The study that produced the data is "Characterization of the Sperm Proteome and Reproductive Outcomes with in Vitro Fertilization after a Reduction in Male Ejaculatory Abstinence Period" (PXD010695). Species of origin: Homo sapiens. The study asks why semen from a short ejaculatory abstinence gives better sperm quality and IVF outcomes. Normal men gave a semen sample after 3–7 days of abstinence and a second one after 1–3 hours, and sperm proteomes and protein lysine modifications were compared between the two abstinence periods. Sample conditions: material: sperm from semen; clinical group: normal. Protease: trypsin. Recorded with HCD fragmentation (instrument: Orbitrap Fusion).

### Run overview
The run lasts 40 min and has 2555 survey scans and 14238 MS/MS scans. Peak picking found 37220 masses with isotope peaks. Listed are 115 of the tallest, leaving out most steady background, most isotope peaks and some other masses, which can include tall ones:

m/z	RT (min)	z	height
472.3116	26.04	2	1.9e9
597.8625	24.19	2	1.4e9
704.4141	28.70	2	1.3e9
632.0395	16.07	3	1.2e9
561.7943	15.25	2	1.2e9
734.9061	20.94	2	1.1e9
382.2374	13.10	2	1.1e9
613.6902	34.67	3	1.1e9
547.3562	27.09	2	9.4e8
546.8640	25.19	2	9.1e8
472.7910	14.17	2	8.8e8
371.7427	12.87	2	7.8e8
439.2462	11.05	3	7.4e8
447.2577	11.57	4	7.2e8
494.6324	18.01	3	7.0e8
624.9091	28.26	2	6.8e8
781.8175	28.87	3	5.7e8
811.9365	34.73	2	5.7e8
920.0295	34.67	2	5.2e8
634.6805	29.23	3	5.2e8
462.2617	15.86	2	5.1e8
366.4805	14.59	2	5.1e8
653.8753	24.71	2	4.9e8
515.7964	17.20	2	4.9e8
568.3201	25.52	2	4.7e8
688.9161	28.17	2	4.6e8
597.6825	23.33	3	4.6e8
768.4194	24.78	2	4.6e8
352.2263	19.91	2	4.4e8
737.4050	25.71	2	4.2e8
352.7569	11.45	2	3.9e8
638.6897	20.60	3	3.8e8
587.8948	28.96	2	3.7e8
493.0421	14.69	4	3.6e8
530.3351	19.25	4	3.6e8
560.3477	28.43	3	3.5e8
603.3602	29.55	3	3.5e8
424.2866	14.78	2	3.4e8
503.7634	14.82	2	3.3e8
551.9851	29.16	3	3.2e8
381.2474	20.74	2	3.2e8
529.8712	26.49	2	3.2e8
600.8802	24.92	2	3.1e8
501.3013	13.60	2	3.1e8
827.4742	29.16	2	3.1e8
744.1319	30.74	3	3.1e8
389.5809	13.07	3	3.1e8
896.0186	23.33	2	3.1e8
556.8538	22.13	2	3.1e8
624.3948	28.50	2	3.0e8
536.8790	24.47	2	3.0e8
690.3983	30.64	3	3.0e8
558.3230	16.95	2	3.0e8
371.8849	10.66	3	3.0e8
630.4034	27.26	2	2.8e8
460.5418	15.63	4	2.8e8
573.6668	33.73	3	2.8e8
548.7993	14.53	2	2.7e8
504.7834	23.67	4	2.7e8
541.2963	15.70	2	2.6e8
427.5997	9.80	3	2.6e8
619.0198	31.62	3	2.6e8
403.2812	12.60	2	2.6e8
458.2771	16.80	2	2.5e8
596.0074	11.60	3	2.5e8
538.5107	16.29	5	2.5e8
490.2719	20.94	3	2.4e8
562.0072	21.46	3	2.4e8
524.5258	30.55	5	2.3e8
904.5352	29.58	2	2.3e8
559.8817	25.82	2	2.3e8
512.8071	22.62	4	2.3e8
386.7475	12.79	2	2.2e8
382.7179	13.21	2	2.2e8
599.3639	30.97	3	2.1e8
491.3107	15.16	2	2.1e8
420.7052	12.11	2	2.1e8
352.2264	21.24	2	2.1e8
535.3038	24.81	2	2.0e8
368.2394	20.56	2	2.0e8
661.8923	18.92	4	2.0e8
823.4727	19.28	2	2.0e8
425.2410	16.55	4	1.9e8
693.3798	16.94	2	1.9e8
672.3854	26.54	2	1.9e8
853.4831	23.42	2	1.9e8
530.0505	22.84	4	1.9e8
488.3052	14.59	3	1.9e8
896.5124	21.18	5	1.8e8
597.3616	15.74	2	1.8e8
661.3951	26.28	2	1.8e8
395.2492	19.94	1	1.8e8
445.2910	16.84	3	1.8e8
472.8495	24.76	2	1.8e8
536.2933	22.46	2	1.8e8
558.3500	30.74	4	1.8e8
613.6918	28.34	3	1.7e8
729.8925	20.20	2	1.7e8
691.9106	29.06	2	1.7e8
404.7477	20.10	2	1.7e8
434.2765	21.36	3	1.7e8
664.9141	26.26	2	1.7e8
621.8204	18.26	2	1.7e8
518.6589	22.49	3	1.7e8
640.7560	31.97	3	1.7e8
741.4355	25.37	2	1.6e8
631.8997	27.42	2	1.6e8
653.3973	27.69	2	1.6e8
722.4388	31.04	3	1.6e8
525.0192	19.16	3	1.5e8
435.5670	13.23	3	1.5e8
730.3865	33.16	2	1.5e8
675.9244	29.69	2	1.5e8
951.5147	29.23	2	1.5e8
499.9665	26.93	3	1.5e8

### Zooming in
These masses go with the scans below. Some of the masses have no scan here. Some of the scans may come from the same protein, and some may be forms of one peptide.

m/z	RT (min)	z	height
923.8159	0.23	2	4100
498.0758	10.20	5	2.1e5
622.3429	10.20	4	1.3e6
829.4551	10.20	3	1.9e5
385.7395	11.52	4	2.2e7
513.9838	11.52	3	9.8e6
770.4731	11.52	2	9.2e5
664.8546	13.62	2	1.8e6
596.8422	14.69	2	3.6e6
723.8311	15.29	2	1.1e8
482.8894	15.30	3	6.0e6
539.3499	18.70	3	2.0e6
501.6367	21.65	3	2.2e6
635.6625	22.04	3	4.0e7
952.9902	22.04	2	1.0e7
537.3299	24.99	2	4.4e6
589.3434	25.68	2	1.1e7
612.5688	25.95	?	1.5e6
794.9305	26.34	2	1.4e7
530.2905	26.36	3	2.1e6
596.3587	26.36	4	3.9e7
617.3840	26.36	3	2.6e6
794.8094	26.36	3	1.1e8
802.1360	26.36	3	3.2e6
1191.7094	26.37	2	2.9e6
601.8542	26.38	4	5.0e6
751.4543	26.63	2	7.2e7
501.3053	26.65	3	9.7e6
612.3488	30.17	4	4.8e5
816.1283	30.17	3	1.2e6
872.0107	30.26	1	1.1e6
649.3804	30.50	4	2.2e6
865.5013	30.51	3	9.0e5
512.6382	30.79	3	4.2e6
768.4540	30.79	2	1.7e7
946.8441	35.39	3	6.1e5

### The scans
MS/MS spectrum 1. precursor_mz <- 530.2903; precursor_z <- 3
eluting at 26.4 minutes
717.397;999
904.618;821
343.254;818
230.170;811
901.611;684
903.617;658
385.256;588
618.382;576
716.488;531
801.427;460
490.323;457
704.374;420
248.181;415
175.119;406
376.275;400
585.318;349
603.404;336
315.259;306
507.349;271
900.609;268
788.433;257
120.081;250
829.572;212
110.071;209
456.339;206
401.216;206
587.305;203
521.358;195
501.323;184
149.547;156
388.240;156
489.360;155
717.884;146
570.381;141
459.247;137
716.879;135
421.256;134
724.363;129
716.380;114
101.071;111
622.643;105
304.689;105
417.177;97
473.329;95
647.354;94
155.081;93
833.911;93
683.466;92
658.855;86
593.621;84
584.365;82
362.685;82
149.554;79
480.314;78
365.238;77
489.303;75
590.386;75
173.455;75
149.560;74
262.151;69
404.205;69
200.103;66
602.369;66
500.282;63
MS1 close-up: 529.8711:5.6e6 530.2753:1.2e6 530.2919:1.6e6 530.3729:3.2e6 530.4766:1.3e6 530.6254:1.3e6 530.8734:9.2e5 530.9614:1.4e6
What each peak is:
175.119 y1+
385.256 y3+
500.282 y4+
647.354 y5+
704.374 y6+
801.427 y7+
401.216 y7++
388.240 b2+
501.323 b3+
602.369 b4+
717.397 b5+
788.433 b6+
584.365 b4-H2O+
473.329 a3+
417.177 PGFD internal
120.081 imm. F
230.170 cleaved tag
Top candidate: [+229.1629]-GTITDAPGFDPLR
Conf.: confident
Other contenders: -

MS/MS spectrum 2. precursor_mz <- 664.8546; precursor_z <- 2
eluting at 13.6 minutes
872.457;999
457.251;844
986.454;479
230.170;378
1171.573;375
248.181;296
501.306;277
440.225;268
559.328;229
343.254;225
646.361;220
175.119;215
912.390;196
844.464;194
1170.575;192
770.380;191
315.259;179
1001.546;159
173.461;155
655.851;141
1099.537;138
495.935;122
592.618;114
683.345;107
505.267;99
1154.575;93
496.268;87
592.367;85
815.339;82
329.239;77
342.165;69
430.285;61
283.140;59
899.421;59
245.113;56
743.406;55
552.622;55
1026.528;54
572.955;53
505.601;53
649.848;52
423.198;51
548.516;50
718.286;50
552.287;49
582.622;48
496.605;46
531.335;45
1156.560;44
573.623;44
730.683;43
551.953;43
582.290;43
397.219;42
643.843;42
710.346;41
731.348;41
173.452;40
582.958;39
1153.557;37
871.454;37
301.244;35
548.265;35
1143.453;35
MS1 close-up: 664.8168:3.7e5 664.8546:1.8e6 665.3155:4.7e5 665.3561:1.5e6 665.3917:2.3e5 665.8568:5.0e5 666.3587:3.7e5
What each peak is:
175.119 y1+
457.251 y4+
683.345 y6+
770.380 y7+
899.421 y8+
986.454 y9+
343.254 b1+
430.285 b2+
559.328 b3+
646.361 b4+
743.406 b5+
872.457 b6+
1026.528 b8+
440.225 y4-NH3+
315.259 a1+
531.335 a3+
844.464 a6+
655.851 precursor-H2O++
283.140 PGQ internal
230.170 cleaved tag
Top candidate: [+229.1629]-ISESPEPGQR
Conf.: confident
Other contenders: -

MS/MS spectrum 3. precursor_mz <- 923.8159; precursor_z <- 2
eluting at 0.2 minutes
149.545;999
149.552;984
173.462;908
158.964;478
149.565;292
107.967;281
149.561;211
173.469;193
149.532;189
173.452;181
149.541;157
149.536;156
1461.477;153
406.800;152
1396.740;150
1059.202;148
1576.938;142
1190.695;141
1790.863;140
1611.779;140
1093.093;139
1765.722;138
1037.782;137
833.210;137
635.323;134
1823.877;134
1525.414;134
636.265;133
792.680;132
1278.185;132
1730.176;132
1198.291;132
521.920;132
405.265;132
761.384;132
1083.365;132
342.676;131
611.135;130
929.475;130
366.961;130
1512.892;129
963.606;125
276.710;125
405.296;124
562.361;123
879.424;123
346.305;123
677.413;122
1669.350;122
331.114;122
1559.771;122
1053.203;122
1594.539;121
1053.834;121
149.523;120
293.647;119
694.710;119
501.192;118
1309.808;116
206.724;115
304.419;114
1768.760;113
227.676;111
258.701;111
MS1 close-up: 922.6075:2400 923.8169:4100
What each peak is: no ion series assigned
Top candidate: no confident match

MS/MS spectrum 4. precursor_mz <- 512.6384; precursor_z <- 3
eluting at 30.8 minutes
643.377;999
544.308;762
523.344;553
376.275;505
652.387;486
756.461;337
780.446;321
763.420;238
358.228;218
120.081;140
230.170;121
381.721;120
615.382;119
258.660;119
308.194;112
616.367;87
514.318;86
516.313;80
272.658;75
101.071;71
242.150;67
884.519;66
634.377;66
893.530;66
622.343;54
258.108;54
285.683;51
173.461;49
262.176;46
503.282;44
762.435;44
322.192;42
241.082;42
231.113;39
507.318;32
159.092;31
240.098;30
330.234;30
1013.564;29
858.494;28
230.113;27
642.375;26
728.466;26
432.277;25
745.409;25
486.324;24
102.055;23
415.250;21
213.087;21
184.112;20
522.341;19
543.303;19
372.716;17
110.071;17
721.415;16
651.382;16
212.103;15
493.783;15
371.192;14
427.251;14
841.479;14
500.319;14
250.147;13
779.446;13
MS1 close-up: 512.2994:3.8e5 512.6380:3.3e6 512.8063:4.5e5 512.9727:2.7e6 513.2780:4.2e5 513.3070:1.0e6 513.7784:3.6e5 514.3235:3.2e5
What each peak is:
376.275 y1+
523.344 y2+
262.176 y2++
652.387 y3+
780.446 y4+
893.530 y5+
358.228 b1+
544.308 b2+
643.377 b3+
756.461 b4+
884.519 b5+
1013.564 b6+
634.377 y3-H2O+
762.435 y4-H2O+
763.420 y4-NH3+
381.721 y4-H2O++
330.234 a1+
516.313 a2+
615.382 a3+
728.466 a4+
230.113 QE-CO internal
240.098 QE-H2O internal
242.150 IQ internal
258.108 QE internal
371.192 IQE internal
101.071 imm. Q
102.055 imm. E
120.081 imm. F
159.092 imm. W
230.170 cleaved tag
Top candidate: [+229.1629]-QWVIQEFK[+229.1629]
Conf.: confident
Other contenders: -

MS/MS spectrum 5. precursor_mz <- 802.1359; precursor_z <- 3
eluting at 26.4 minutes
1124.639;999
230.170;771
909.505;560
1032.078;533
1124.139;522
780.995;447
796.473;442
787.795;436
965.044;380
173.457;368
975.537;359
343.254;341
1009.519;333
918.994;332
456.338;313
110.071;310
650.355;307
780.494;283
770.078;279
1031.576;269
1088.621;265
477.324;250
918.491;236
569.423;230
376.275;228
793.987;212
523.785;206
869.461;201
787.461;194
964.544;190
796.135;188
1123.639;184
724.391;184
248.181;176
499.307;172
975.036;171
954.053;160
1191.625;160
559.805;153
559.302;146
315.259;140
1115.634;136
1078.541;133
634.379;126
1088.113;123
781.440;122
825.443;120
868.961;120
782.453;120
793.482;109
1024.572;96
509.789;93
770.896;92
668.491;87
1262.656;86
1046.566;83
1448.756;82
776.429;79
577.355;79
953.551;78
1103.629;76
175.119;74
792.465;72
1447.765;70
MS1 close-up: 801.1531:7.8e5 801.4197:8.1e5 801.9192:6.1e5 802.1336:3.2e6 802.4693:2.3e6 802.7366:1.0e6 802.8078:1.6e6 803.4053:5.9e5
What each peak is:
376.275 y1+
477.324 y2+
724.391 y8++
825.443 y10++
868.961 y11++
918.491 y12++
975.036 y13++
650.355 y13+++
1031.576 y14++
343.254 b1+
456.338 b2+
569.423 b3+
668.491 b4+
964.544 b13++
315.259 a1+
796.135 precursor-H2O+++
230.170 cleaved tag
796.473 precursor-H2O+++ M+1
869.461 y11++ M+1
918.994 y12++ M+1
965.044 b13++ M+1
975.537 y13++ M+1
1032.078 y14++ M+1
Top candidate: [+229.1629]-LLIVSTTPYSEK[+229.1629]DTK[+229.1629] and a sodium ion in place of a proton (+21.982 Da), position not fixed by the fragments
Conf.: fairly confident
Other contenders: -

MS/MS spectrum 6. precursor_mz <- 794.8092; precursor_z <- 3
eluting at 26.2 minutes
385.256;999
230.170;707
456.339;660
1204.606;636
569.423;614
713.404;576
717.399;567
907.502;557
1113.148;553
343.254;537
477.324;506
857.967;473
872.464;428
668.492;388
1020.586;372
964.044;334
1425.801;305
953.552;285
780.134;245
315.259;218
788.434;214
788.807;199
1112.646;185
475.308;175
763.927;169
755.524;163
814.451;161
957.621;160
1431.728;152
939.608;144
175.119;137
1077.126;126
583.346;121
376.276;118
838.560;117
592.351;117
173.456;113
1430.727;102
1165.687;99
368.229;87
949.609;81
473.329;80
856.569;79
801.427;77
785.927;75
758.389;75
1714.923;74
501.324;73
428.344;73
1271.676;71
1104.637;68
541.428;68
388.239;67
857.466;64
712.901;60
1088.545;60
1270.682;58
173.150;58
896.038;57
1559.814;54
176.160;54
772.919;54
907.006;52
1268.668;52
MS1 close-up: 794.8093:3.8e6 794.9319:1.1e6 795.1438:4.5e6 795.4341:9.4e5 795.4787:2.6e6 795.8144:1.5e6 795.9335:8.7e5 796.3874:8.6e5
Against scan 5, the neutral mass is about 21.98 Da lighter. Shared peaks include scan 5's b1+, b2+, b3+, b4+, y1+ and y2+. Moved by the same mass, divided by the ion's charge: that scan's b13++ to 953.552, y8++ to 713.404, y10++ to 814.451, y11++ to 857.967, y12++ to 907.502.
What each peak is:
376.276 y1+
477.324 y2+
592.351 y3+
949.609 y4+
475.308 y4++
1165.687 y6+
583.346 y6++
1425.801 y8+
713.404 y8++
763.927 y9++
814.451 y10++
1714.923 y11+
857.967 y11++
907.502 y12++
964.044 y13++
1020.586 y14++
343.254 b1+
456.339 b2+
569.423 b3+
668.492 b4+
755.524 b5+
856.569 b6+
957.621 b7+
896.038 b12++
953.552 b13++
838.560 b6-H2O+
939.608 b7-H2O+
315.259 a1+
428.344 a2+
541.428 a3+
788.807 precursor-H2O+++
230.170 cleaved tag
Top candidate: [+229.1629]-LLIVSTTPYSEK[+229.1629]DTK[+229.1629]
Conf.: confident
Other contenders: -

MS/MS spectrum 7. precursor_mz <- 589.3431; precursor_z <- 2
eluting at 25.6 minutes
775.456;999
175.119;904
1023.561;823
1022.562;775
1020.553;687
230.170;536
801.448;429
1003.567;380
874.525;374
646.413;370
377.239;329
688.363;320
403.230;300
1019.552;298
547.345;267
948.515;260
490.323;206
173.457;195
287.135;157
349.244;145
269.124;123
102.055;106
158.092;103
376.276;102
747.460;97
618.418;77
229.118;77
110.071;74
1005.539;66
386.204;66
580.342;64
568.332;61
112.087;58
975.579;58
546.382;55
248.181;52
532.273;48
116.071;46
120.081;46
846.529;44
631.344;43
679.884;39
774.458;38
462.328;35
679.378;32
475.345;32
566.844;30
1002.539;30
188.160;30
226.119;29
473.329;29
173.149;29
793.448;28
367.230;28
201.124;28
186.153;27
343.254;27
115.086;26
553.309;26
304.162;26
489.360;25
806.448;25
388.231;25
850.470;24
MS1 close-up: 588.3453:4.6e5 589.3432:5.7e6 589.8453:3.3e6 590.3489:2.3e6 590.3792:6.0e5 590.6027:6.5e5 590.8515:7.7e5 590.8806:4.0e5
What each peak is:
175.119 y1+
304.162 y2+
403.230 y3+
532.273 y4+
631.344 y5+
688.363 y6+
801.448 y7+
377.239 b1+
490.323 b2+
547.345 b3+
646.413 b4+
775.456 b5+
874.525 b6+
1003.567 b7+
158.092 y1-NH3+
287.135 y2-NH3+
386.204 y3-NH3+
349.244 a1+
462.328 a2+
618.418 a4+
747.460 a5+
846.529 a6+
975.579 a7+
580.342 precursor-H2O++
201.124 VE-CO internal
229.118 VE internal
102.055 imm. E
112.087 imm. R-NH3
120.081 imm. F
230.170 cleaved tag
Top candidate: [+229.1629]-FLGVEVER
Conf.: confident
Other contenders: -

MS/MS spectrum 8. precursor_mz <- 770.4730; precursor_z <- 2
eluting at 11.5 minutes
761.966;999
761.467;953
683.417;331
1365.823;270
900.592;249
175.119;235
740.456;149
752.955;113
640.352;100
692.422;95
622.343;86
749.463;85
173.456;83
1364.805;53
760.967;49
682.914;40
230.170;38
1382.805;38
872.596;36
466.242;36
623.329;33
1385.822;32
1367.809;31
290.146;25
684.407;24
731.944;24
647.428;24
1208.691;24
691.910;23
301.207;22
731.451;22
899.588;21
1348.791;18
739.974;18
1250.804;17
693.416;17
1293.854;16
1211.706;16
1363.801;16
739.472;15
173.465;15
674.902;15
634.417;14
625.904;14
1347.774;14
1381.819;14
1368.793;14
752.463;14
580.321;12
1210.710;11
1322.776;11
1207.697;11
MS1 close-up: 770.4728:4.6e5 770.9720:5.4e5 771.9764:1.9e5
What each peak is:
175.119 y1+
290.146 y2+
640.352 y5+
301.207 b1+
900.592 b4+
1250.804 b7+
625.904 b7++
1365.823 b8+
683.417 b8++
622.343 y5-H2O+
623.329 y5-NH3+
1348.791 b8-NH3+
674.902 b8-NH3++
872.596 a4+
761.467 precursor-H2O++
761.966 precursor-NH3++
466.242 PPRD internal
230.170 cleaved tag
Top candidate: [+229.1629]-ALK[+229.1629]EPPRDR
Conf.: fairly confident
Other contenders: -

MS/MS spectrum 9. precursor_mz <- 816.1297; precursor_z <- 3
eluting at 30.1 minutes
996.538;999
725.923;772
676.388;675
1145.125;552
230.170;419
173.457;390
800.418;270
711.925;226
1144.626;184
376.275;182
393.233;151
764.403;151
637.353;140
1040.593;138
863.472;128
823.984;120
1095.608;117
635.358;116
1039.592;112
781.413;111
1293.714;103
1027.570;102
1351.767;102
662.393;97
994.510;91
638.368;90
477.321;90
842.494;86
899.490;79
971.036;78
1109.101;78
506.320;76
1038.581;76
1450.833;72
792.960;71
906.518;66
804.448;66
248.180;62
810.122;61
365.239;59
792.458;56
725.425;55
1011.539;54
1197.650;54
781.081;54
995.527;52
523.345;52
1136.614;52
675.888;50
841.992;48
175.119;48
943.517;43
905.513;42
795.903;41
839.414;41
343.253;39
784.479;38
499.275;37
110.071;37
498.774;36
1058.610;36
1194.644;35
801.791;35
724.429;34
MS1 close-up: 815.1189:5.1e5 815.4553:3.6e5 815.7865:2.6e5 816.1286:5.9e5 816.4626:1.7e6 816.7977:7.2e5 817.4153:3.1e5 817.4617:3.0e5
What each peak is:
376.275 y1+
477.321 y2+
637.353 y3+
800.418 y4+
899.490 y5+
996.538 y6+
498.774 y6++
1095.608 y7+
792.458 y9++
841.992 y10++
906.518 y11++
971.036 y12++
1027.570 y13++
393.233 b1+
506.320 b2+
635.358 b3+
764.403 b4+
863.472 b5+
994.510 b6+
1351.767 b7+
676.388 b7++
1450.833 b8+
725.923 b8++
823.984 b10++
905.513 b11++
365.239 a1+
810.122 precursor-H2O+++
230.170 cleaved tag
499.275 y6++ M+1
792.960 y9++ M+1
842.494 y10++ M+1
Top candidate: [+229.1629]-YLEEVMK[+229.1629]VPVYC[+57.0215]TK[+229.1629]
Conf.: confident
Other contenders: -

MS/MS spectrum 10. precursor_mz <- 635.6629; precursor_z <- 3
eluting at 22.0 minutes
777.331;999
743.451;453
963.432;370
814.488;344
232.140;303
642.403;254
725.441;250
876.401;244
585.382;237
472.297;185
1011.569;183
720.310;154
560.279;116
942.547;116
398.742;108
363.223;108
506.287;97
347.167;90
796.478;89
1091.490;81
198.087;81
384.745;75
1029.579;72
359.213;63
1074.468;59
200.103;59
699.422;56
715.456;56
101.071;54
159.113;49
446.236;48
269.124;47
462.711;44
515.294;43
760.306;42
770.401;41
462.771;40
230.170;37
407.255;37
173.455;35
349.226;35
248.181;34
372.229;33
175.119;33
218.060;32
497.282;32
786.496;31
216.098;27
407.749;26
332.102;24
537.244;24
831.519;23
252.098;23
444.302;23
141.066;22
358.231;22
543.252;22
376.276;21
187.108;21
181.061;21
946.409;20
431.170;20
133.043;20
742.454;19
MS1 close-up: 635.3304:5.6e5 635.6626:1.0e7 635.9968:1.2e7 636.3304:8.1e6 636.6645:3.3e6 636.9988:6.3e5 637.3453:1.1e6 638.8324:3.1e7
What each peak is:
175.119 y1+
232.140 y2+
347.167 y3+
446.236 y4+
560.279 y5+
720.310 y6+
777.331 y7+
876.401 y8+
963.432 y9+
1091.490 y10+
359.213 b1+
472.297 b2+
585.382 b3+
642.403 b4+
743.451 b5+
814.488 b6+
942.547 b7+
1029.579 b8+
543.252 y5-NH3+
760.306 y7-NH3+
946.409 y9-NH3+
1074.468 y10-NH3+
537.244 y10-H2O++
725.441 b5-H2O+
796.478 b6-H2O+
1011.569 b8-H2O+
444.302 a2+
715.456 a5+
786.496 a6+
159.113 SV-CO internal
187.108 SV internal
198.087 QS-H2O internal
200.103 AQ internal
216.098 QS internal
218.060 GC[+57.0215] internal
332.102 GC[+57.0215]N internal
431.170 VGC[+57.0215]N internal
101.071 imm. Q
133.043 imm. C(cam)
230.170 cleaved tag
Top candidate: [+229.1629]-EILGTAQSVGC[+57.0215]NVDGR
Conf.: confident
Other contenders: -

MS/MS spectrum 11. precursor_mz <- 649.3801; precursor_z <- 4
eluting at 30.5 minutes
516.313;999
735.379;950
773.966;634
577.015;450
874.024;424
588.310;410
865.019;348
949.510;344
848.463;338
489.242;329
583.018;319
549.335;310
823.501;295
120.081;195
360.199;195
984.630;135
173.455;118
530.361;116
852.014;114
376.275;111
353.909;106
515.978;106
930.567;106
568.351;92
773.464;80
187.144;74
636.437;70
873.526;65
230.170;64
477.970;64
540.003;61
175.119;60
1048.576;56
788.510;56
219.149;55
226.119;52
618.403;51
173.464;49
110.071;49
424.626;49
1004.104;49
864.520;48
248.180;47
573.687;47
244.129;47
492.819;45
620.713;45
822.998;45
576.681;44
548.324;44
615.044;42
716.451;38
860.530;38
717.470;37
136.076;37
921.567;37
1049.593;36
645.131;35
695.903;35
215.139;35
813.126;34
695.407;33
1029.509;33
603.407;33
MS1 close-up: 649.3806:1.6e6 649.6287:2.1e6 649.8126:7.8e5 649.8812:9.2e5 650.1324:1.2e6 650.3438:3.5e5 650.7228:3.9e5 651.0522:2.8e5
What each peak is:
175.119 y1+
360.199 y3+
489.242 y4+
588.310 y5+
735.379 y6+
848.463 y7+
949.510 y8+
1048.576 y9+
530.361 b3++
353.909 b3+++
636.437 b5++
424.626 b5+++
716.451 b6++
477.970 b6+++
773.966 b7++
516.313 b7+++
823.501 b8++
549.335 b8+++
874.024 b9++
583.018 b9+++
930.567 b10++
620.713 b10+++
1004.104 b11++
865.019 b9-H2O++
921.567 b10-H2O++
187.144 TI-CO internal
215.139 TI internal
120.081 imm. F
230.170 cleaved tag
Top candidate: [+229.1629]-K[+229.1629]K[+229.1629]DVLC[+57.0215]DVTIFVEGQR
Conf.: confident
Other contenders: -

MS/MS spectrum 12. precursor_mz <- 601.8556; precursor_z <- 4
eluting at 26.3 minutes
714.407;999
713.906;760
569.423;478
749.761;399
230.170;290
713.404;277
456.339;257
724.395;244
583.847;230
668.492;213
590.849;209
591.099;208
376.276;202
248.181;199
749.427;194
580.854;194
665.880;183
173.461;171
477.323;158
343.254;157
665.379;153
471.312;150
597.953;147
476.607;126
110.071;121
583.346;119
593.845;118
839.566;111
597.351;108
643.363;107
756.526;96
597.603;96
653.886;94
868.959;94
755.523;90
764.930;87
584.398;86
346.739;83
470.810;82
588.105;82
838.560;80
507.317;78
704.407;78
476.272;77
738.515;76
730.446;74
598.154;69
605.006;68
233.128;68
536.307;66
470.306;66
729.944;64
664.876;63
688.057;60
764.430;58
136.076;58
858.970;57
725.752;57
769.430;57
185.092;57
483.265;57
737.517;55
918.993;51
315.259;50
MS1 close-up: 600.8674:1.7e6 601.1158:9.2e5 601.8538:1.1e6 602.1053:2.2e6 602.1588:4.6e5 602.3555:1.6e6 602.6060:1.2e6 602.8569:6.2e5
Same neutral mass and time as scan 5, whose b2+, b3+, b4+, y2+, y8++ and y11++ recur. So this is probably the same peptide, though this scan can't settle it alone.
What each peak is: no ion series assigned
Top candidate: none found

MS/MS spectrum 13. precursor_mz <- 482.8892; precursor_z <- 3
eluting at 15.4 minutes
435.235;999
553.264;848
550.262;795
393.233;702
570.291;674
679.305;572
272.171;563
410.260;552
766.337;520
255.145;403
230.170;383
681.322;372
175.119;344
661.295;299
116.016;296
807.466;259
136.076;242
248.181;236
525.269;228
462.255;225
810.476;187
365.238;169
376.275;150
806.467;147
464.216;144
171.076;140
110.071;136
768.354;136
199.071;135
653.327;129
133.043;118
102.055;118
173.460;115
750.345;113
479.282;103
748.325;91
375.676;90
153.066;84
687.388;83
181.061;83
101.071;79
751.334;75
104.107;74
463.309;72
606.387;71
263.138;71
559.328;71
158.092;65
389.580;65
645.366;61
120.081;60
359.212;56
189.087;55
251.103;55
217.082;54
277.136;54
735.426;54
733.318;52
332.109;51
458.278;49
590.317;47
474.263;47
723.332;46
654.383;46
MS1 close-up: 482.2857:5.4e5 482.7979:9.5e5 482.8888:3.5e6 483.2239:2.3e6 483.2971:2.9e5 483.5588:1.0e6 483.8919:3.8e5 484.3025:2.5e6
What each peak is:
175.119 y1+
272.171 y2+
435.235 y3+
550.262 y4+
679.305 y5+
766.337 y6+
393.233 b1+
553.264 b2+
681.322 b3+
768.354 b4+
158.092 y1-NH3+
255.145 y2-NH3+
661.295 y5-H2O+
748.325 y6-H2O+
750.345 b4-H2O+
751.334 b4-NH3+
365.238 a1+
525.269 a2+
653.327 a3+
189.087 SE-CO internal
199.071 SE-H2O internal
217.082 SE internal
332.109 SED internal
101.071 imm. Q
102.055 imm. E
133.043 imm. C(cam)
136.076 imm. Y
230.170 cleaved tag
Top candidate: [+229.1629]-YC[+57.0215]QSEDYPR
Conf.: confident
Other contenders: -

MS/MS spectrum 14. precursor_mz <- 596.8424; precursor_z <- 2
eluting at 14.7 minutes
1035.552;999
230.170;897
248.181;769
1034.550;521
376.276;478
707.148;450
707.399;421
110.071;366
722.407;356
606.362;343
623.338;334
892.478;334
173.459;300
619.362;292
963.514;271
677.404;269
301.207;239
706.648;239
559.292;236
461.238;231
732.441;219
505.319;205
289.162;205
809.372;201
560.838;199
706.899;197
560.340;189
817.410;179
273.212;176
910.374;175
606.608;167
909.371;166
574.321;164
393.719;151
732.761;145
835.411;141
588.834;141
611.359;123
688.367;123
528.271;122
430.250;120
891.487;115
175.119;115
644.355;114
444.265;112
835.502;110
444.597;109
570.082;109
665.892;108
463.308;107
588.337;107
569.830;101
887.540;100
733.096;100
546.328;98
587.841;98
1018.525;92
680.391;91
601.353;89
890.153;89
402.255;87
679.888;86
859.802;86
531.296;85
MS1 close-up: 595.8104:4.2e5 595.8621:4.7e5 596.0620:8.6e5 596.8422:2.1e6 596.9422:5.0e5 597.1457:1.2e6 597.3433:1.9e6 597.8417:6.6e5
What each peak is:
376.276 y1+
505.319 y2+
619.362 y4+
892.478 y6+
301.207 b1+
574.321 b3+
688.367 b5+
817.410 b6+
601.353 y4-H2O+
273.212 a1+
546.328 a3+
587.841 precursor-H2O++
588.337 precursor-NH3++
230.170 cleaved tag
588.834 precursor-NH3++ M+1
Top candidate: [+229.1629]-ASWGGEK[+229.1629]
Conf.: tentative
Other contenders: -

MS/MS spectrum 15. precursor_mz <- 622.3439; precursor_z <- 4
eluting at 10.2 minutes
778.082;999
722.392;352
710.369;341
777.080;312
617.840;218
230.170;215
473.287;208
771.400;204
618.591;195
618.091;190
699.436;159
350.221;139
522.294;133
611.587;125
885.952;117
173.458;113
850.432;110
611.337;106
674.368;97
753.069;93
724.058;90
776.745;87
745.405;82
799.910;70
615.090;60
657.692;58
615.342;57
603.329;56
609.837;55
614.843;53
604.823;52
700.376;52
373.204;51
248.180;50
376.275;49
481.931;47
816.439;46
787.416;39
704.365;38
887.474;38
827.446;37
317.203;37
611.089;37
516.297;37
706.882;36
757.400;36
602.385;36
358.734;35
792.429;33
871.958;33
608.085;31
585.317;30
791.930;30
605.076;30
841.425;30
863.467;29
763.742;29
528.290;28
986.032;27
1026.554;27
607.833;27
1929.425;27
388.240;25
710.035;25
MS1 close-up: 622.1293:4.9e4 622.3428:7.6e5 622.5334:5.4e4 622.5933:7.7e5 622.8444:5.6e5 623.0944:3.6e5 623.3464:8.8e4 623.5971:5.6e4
What each peak is:
376.275 y1+
358.734 y4++
473.287 y7++
609.837 y10++
722.392 y12++
481.931 y12+++
986.032 y18++
657.692 y18+++
700.376 y19+++
724.058 y20+++
317.203 b1+
388.240 b2+
516.297 b3+
603.329 b4+
674.368 b5+
745.405 b6+
816.439 b7+
887.474 b8+
522.294 b9++
706.882 b13++
771.400 b14++
799.910 b15++
850.432 b16++
885.952 b17++
704.365 b20+++
602.385 y3-NH3+
699.436 y4-NH3+
350.221 y4-NH3++
791.930 y13-NH3++
827.446 y14-NH3++
585.317 b4-H2O+
1026.554 b9-NH3+
841.425 b16-H2O++
617.840 precursor-H2O++++
618.091 precursor-NH3++++
230.170 cleaved tag
792.429 y13-NH3++ M+1
Top candidate: [+229.1629]-SAQSAAAARPQGSEGTAPSRK[+229.1629]
Conf.: confident
Other contenders: -

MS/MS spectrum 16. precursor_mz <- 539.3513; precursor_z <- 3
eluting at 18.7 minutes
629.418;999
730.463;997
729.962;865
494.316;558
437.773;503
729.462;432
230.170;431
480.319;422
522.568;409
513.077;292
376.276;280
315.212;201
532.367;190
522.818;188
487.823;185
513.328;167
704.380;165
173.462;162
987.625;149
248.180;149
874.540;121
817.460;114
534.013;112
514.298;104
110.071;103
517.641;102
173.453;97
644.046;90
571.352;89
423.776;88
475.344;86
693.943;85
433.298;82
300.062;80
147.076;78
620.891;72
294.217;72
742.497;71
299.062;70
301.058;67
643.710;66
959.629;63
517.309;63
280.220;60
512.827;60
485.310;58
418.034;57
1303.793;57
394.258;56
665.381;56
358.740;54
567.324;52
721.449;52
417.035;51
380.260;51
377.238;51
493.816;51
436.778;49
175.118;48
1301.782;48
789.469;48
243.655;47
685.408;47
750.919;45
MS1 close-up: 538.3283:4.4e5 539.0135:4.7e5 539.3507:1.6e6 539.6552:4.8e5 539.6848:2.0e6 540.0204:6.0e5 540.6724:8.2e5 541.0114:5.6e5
What each peak is:
376.276 y1+
475.344 y2+
532.367 y3+
629.418 y4+
315.212 y4++
742.497 y5+
358.740 b2++
394.258 b3++
874.540 b4+
437.773 b4++
987.625 b5+
494.316 b5++
571.352 b7++
620.891 b8++
485.310 b5-H2O++
959.629 a5+
230.170 cleaved tag
Top candidate: [+229.1629]-EK[+229.1629]ASLPGVK[+229.1629]
Conf.: confident
Other contenders: -

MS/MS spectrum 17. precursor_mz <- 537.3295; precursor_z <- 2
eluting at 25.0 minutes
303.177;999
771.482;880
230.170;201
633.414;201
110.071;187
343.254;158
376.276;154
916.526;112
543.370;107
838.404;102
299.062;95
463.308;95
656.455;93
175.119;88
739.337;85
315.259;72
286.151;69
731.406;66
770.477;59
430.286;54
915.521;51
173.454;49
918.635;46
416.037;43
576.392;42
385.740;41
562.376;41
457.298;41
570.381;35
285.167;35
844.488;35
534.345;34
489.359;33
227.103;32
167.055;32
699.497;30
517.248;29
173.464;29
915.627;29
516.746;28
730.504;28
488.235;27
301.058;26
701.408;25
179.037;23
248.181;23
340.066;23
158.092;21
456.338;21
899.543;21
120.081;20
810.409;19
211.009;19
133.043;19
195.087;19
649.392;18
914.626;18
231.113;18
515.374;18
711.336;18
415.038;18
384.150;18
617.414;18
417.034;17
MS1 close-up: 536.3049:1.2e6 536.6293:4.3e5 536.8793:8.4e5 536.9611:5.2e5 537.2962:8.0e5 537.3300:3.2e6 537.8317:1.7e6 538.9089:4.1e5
What each peak is:
175.119 y1+
303.177 y2+
731.406 y6+
343.254 b1+
430.286 b2+
543.370 b3+
656.455 b4+
771.482 b5+
899.543 b6+
158.092 y1-NH3+
285.167 y2-H2O+
286.151 y2-NH3+
315.259 a1+
515.374 a3+
230.170 cleaved tag
Top candidate: [+229.1629]-LSLLDQR
Conf.: fairly confident
Other contenders: -

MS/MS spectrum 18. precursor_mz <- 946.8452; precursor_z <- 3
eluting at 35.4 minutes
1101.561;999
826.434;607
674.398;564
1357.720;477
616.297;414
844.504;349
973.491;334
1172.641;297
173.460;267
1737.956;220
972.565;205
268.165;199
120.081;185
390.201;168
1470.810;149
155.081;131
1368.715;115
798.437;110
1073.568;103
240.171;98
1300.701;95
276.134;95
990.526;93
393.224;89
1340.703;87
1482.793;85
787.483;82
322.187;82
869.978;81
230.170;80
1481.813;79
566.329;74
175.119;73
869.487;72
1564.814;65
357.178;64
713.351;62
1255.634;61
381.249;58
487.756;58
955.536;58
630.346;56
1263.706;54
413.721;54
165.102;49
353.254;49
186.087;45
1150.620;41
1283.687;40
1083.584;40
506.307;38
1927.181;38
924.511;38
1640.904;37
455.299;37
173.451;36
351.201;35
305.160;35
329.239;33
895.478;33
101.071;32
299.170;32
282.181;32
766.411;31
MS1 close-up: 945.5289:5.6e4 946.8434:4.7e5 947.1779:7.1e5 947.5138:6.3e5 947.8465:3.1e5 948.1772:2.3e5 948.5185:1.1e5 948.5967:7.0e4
What each peak is:
175.119 y1+
322.187 y2+
393.224 y3+
506.307 y4+
674.398 y6+
787.483 y7+
844.504 y8+
972.565 y9+
1172.641 y11+
1300.701 y12+
1357.720 y13+
1470.810 y14+
1640.904 y16+
1737.956 y17+
869.487 y17++
390.201 b1+
616.297 b3+
713.351 b4+
826.434 b5+
973.491 b6+
1101.561 b7+
1255.634 b9+
1368.715 b10+
1481.813 b11+
305.160 y2-NH3+
955.536 y9-NH3+
1083.584 y10-H2O+
1283.687 y12-NH3+
1340.703 y13-NH3+
924.511 y18-H2O++
798.437 a5+
1073.568 a7+
155.081 PG internal
186.087 GQ internal
268.165 PGL internal
276.134 FQ internal
282.181 LPA internal
299.170 LGQ internal
381.249 PGLL internal
566.329 PGLLGQ internal
101.071 imm. Q
120.081 imm. F
230.170 cleaved tag
Top candidate: [+229.1629]-C[+57.0215]PEPIFQPGLLGQAEQGLPALAFR
Conf.: confident
Other contenders: -
Probable co-eluting peptide: [+229.1629]-VWDLAQQVVLSSYR/2 at m/z 947.03, with b3+ 630.346, y10+ 1150.620, y11+ 1263.706, y13+ 1564.814

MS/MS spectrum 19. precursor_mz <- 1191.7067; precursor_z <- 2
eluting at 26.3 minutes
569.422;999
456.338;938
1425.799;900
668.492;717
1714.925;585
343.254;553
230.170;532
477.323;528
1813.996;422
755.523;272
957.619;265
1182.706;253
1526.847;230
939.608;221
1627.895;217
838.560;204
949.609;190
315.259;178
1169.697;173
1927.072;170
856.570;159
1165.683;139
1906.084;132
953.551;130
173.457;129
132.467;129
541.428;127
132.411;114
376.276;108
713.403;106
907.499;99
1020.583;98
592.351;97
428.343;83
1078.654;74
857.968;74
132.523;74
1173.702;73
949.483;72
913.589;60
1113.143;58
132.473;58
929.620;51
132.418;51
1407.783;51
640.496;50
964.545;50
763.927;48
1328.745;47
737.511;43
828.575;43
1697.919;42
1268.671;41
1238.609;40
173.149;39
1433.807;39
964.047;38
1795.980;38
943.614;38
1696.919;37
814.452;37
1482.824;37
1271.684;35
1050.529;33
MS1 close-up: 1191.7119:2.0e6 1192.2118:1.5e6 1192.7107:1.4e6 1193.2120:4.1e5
Same neutral mass as scan 6, in a different charge state and at about the same time. Recurring here: that scan's y8++, y9++, y10++, y11+, y11++, y12++, y13++ and y14++.
What each peak is:
376.276 y1+
477.323 y2+
592.351 y3+
949.609 y4+
1078.654 y5+
1165.683 y6+
1328.745 y7+
1425.799 y8+
713.403 y8++
1526.847 y9+
763.927 y9++
1627.895 y10+
814.452 y10++
1714.925 y11+
857.968 y11++
1813.996 y12+
907.499 y12++
1927.072 y13+
964.047 y13++
1020.583 y14++
343.254 b1+
456.338 b2+
569.422 b3+
668.492 b4+
755.523 b5+
856.570 b6+
957.619 b7+
1433.807 b11+
1906.084 b13+
953.551 b13++
1407.783 y8-H2O+
1696.919 y11-H2O+
1795.980 y12-H2O+
737.511 b5-H2O+
838.560 b6-H2O+
939.608 b7-H2O+
315.259 a1+
428.343 a2+
541.428 a3+
640.496 a4+
828.575 a6+
929.620 a7+
1182.706 precursor-H2O++
949.483 PYSEK[+229.1629]D internal
230.170 cleaved tag
964.545 y13++ M+1
1697.919 y11-H2O+ M+1
Top candidate: [+229.1629]-LLIVSTTPYSEK[+229.1629]DTK[+229.1629]
Conf.: confident
Other contenders: -

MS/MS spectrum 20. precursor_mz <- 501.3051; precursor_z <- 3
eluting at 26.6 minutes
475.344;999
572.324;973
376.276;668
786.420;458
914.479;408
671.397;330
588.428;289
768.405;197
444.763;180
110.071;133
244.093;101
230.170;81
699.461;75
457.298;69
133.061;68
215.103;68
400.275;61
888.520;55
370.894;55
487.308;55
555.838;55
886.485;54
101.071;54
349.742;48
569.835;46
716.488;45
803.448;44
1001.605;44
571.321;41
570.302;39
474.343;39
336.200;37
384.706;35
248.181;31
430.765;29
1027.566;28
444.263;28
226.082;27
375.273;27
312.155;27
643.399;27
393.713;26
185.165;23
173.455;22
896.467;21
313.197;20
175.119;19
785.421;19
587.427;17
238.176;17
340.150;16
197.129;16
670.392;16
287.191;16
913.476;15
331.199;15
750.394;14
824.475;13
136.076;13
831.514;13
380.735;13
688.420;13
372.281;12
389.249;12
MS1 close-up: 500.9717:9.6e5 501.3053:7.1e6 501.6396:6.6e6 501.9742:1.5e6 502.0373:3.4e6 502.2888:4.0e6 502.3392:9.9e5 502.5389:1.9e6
What each peak is:
376.276 y1+
475.344 y2+
238.176 y2++
588.428 y3+
716.488 y4+
831.514 y5+
287.191 b1+
400.275 b2+
457.298 b3+
572.324 b4+
671.397 b5+
786.420 b6+
914.479 b7+
1027.566 b8+
699.461 y4-NH3+
768.405 b6-H2O+
896.467 b7-H2O+
372.281 a2+
643.399 a5+
886.485 a7+
215.103 DV internal
244.093 DQ internal
101.071 imm. Q
230.170 cleaved tag
Top candidate: [+229.1629]-GLGDVDQLVK[+229.1629]
Conf.: confident
Other contenders: -

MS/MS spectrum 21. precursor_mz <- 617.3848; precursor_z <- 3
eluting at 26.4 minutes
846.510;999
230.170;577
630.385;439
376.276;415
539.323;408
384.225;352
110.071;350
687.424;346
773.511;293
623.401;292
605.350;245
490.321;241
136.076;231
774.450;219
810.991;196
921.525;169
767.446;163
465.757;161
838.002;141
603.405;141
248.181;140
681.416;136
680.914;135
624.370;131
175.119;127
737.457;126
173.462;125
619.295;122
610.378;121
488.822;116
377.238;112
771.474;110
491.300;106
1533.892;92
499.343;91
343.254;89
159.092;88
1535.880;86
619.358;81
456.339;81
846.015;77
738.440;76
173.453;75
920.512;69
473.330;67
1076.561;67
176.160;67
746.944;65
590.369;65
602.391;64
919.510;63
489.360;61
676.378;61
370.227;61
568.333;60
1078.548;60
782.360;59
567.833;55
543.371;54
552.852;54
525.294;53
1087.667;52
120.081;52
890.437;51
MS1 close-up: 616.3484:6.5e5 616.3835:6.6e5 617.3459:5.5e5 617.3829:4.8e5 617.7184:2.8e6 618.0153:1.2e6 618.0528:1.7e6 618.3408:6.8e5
What each peak is:
376.276 y1+
603.405 y3+
773.511 y5+
623.401 y7++
737.457 y9++
377.238 b1+
490.321 b2+
605.350 b3+
539.323 b5++
567.833 b6++
624.370 b7++
680.914 b8++
120.081 imm. F
230.170 cleaved tag
568.333 b6++ M+1
681.416 b8++ M+1
Top candidate: [+229.1629]-FLDK[+229.1629]DGLINK[+229.1629]
Conf.: confident
Other contenders: -

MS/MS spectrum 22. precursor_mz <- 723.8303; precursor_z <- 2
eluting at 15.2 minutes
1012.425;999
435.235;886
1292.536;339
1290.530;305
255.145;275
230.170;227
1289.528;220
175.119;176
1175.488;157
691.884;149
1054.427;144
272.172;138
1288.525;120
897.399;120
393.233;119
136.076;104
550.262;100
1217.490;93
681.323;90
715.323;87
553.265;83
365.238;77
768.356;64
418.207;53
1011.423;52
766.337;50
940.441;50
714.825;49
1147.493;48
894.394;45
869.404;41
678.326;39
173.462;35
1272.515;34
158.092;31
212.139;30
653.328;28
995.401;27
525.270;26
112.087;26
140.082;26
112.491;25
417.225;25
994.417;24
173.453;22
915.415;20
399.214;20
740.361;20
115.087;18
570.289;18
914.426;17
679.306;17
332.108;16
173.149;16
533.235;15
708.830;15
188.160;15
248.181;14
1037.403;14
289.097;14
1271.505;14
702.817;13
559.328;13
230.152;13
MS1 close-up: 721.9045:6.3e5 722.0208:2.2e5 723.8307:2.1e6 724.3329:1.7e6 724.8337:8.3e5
The same neutral mass as scan 13, in a different charge state and at about the same time. Shared peaks include scan 13's b3+, b4+, y1+, y2+, y3+, y4+, y5+ and y6+.
What each peak is:
175.119 y1+
272.172 y2+
435.235 y3+
550.262 y4+
679.306 y5+
766.337 y6+
894.394 y7+
1054.427 y8+
393.233 b1+
553.265 b2+
681.323 b3+
768.356 b4+
897.399 b5+
1012.425 b6+
1175.488 b7+
158.092 y1-NH3+
255.145 y2-NH3+
417.225 y3-H2O+
418.207 y3-NH3+
533.235 y4-NH3+
1037.403 y8-NH3+
994.417 b6-H2O+
995.401 b6-NH3+
365.238 a1+
525.270 a2+
653.328 a3+
740.361 a4+
869.404 a5+
1147.493 a7+
714.825 precursor-H2O++
715.323 precursor-NH3++
289.097 C[+57.0215]Q internal
332.108 SED internal
112.087 imm. R-NH3
136.076 imm. Y
230.170 cleaved tag
Top candidate: [+229.1629]-YC[+57.0215]QSEDYPR
Conf.: confident
Other contenders: -

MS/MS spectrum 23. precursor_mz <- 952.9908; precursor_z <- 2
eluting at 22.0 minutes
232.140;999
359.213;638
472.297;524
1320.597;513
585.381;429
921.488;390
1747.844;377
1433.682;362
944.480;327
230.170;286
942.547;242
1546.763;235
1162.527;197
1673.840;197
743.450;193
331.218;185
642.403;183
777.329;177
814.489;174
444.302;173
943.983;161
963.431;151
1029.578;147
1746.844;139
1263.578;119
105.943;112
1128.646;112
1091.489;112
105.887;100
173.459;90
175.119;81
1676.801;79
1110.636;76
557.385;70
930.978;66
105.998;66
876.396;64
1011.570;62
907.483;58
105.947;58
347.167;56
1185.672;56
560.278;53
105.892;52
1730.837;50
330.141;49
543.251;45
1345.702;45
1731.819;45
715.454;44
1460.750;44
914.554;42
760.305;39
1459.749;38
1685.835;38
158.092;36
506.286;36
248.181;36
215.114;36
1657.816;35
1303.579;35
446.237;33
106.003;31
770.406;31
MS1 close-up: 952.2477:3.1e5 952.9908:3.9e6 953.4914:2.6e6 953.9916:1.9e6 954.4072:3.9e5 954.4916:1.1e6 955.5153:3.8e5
Same neutral mass as scan 10, in a different charge state and at about the same time. The peaks in common include scan 10's y2+, y3+, y4+, y5+, y7+, y8+, y9+ and y10+.
What each peak is:
175.119 y1+
232.140 y2+
347.167 y3+
446.237 y4+
560.278 y5+
777.329 y7+
876.396 y8+
963.431 y9+
1091.489 y10+
1162.527 y11+
1263.578 y12+
1320.597 y13+
1433.682 y14+
1546.763 y15+
359.213 b1+
472.297 b2+
585.381 b3+
642.403 b4+
743.450 b5+
814.489 b6+
942.547 b7+
1029.578 b8+
1128.646 b9+
1185.672 b10+
1345.702 b11+
1459.749 b12+
1673.840 b14+
158.092 y1-NH3+
215.114 y2-NH3+
330.141 y3-NH3+
543.251 y5-NH3+
760.305 y7-NH3+
1303.579 y13-NH3+
1011.570 b8-H2O+
1110.636 b9-H2O+
331.218 a1+
444.302 a2+
557.385 a3+
715.454 a5+
914.554 a7+
943.983 precursor-H2O++
944.480 precursor-NH3++
230.170 cleaved tag
1460.750 b12+ M+1
Top candidate: [+229.1629]-EILGTAQSVGC[+57.0215]NVDGR
Conf.: confident
Other contenders: -

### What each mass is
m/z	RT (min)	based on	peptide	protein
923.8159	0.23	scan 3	unknown	-
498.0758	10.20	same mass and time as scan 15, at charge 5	[+229.1629]-SAQSAAAARPQGSEGTAPSRK[+229.1629]	CMTM1
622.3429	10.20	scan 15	[+229.1629]-SAQSAAAARPQGSEGTAPSRK[+229.1629]	CMTM1
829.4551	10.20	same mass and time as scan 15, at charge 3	[+229.1629]-SAQSAAAARPQGSEGTAPSRK[+229.1629]	CMTM1
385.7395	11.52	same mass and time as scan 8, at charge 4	[+229.1629]-ALK[+229.1629]EPPRDR	RPL12
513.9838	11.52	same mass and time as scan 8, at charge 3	[+229.1629]-ALK[+229.1629]EPPRDR	RPL12
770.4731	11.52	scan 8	[+229.1629]-ALK[+229.1629]EPPRDR	RPL12
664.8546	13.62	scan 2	[+229.1629]-ISESPEPGQR	BACH1
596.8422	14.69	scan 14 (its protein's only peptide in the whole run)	[+229.1629]-ASWGGEK[+229.1629] (only a guess)	CCDC144A (or a close relative), if the peptide is right (rests on one peptide)
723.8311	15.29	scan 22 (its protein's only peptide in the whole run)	[+229.1629]-YC[+57.0215]QSEDYPR	ELSPBP1 (rests on one peptide)
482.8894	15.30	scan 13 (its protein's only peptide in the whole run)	[+229.1629]-YC[+57.0215]QSEDYPR	ELSPBP1 (rests on one peptide)
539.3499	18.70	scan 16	[+229.1629]-EK[+229.1629]ASLPGVK[+229.1629]	EEF1B2
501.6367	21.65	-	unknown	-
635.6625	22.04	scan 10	[+229.1629]-EILGTAQSVGC[+57.0215]NVDGR	RPL12
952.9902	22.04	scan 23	[+229.1629]-EILGTAQSVGC[+57.0215]NVDGR	RPL12
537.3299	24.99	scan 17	[+229.1629]-LSLLDQR	BACH1
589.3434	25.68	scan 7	[+229.1629]-FLGVEVER	CMTM1 (or a close relative)
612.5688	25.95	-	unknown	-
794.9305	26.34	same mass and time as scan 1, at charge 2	[+229.1629]-GTITDAPGFDPLR	ANXA11
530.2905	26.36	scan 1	[+229.1629]-GTITDAPGFDPLR	ANXA11
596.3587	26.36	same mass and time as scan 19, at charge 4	[+229.1629]-LLIVSTTPYSEK[+229.1629]DTK[+229.1629]	RUVBL2
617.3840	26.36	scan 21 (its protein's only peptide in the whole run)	[+229.1629]-FLDK[+229.1629]DGLINK[+229.1629]	CYP1B1 (rests on one peptide)
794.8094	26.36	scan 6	[+229.1629]-LLIVSTTPYSEK[+229.1629]DTK[+229.1629]	RUVBL2
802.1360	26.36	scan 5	[+229.1629]-LLIVSTTPYSEK[+229.1629]DTK[+229.1629], carrying a sodium ion in place of a proton (+21.982 Da) at an undetermined site	RUVBL2
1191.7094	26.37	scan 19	[+229.1629]-LLIVSTTPYSEK[+229.1629]DTK[+229.1629]	RUVBL2
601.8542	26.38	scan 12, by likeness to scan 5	[+229.1629]-LLIVSTTPYSEK[+229.1629]DTK[+229.1629], carrying a sodium ion in place of a proton (+21.982 Da) at an undetermined site	RUVBL2
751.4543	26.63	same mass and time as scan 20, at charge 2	[+229.1629]-GLGDVDQLVK[+229.1629]	LPL
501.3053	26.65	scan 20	[+229.1629]-GLGDVDQLVK[+229.1629]	LPL
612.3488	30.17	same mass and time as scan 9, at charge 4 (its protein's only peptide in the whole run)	[+229.1629]-YLEEVMK[+229.1629]VPVYC[+57.0215]TK[+229.1629]	PGM3 (rests on one peptide)
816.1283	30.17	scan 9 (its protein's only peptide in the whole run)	[+229.1629]-YLEEVMK[+229.1629]VPVYC[+57.0215]TK[+229.1629]	PGM3 (rests on one peptide)
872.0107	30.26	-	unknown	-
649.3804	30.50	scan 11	[+229.1629]-K[+229.1629]K[+229.1629]DVLC[+57.0215]DVTIFVEGQR	BACH1
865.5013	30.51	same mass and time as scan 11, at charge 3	[+229.1629]-K[+229.1629]K[+229.1629]DVLC[+57.0215]DVTIFVEGQR	BACH1
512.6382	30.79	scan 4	[+229.1629]-QWVIQEFK[+229.1629]	FNTA
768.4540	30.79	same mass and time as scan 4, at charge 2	[+229.1629]-QWVIQEFK[+229.1629]	FNTA
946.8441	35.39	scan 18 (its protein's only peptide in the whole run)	[+229.1629]-C[+57.0215]PEPIFQPGLLGQAEQGLPALAFR	ACTL10 (rests on one peptide)

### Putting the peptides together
- Scans 2, 11 and 17: 3 peptides of Transcription regulator protein BACH1 (BACH1, O14867). These scans cover residues 29-44, 157-163 and 442-451 of its 736 residues.
- Scans 7 and 15: 2 peptides of Isoform 24 of CKLF-like MARVEL transmembrane domain-containing protein 1 (CMTM1, Q8IZ96-17). These scans cover residues 60-80 and 258-265 of its 286 residues. 1 of the peptides could also come from a close relative.
- Scans 8, 10 and 23: 2 peptides of Large ribosomal subunit protein uL11 (RPL12, P30050). These scans cover residues 84-92 and 131-146 of its 165 residues.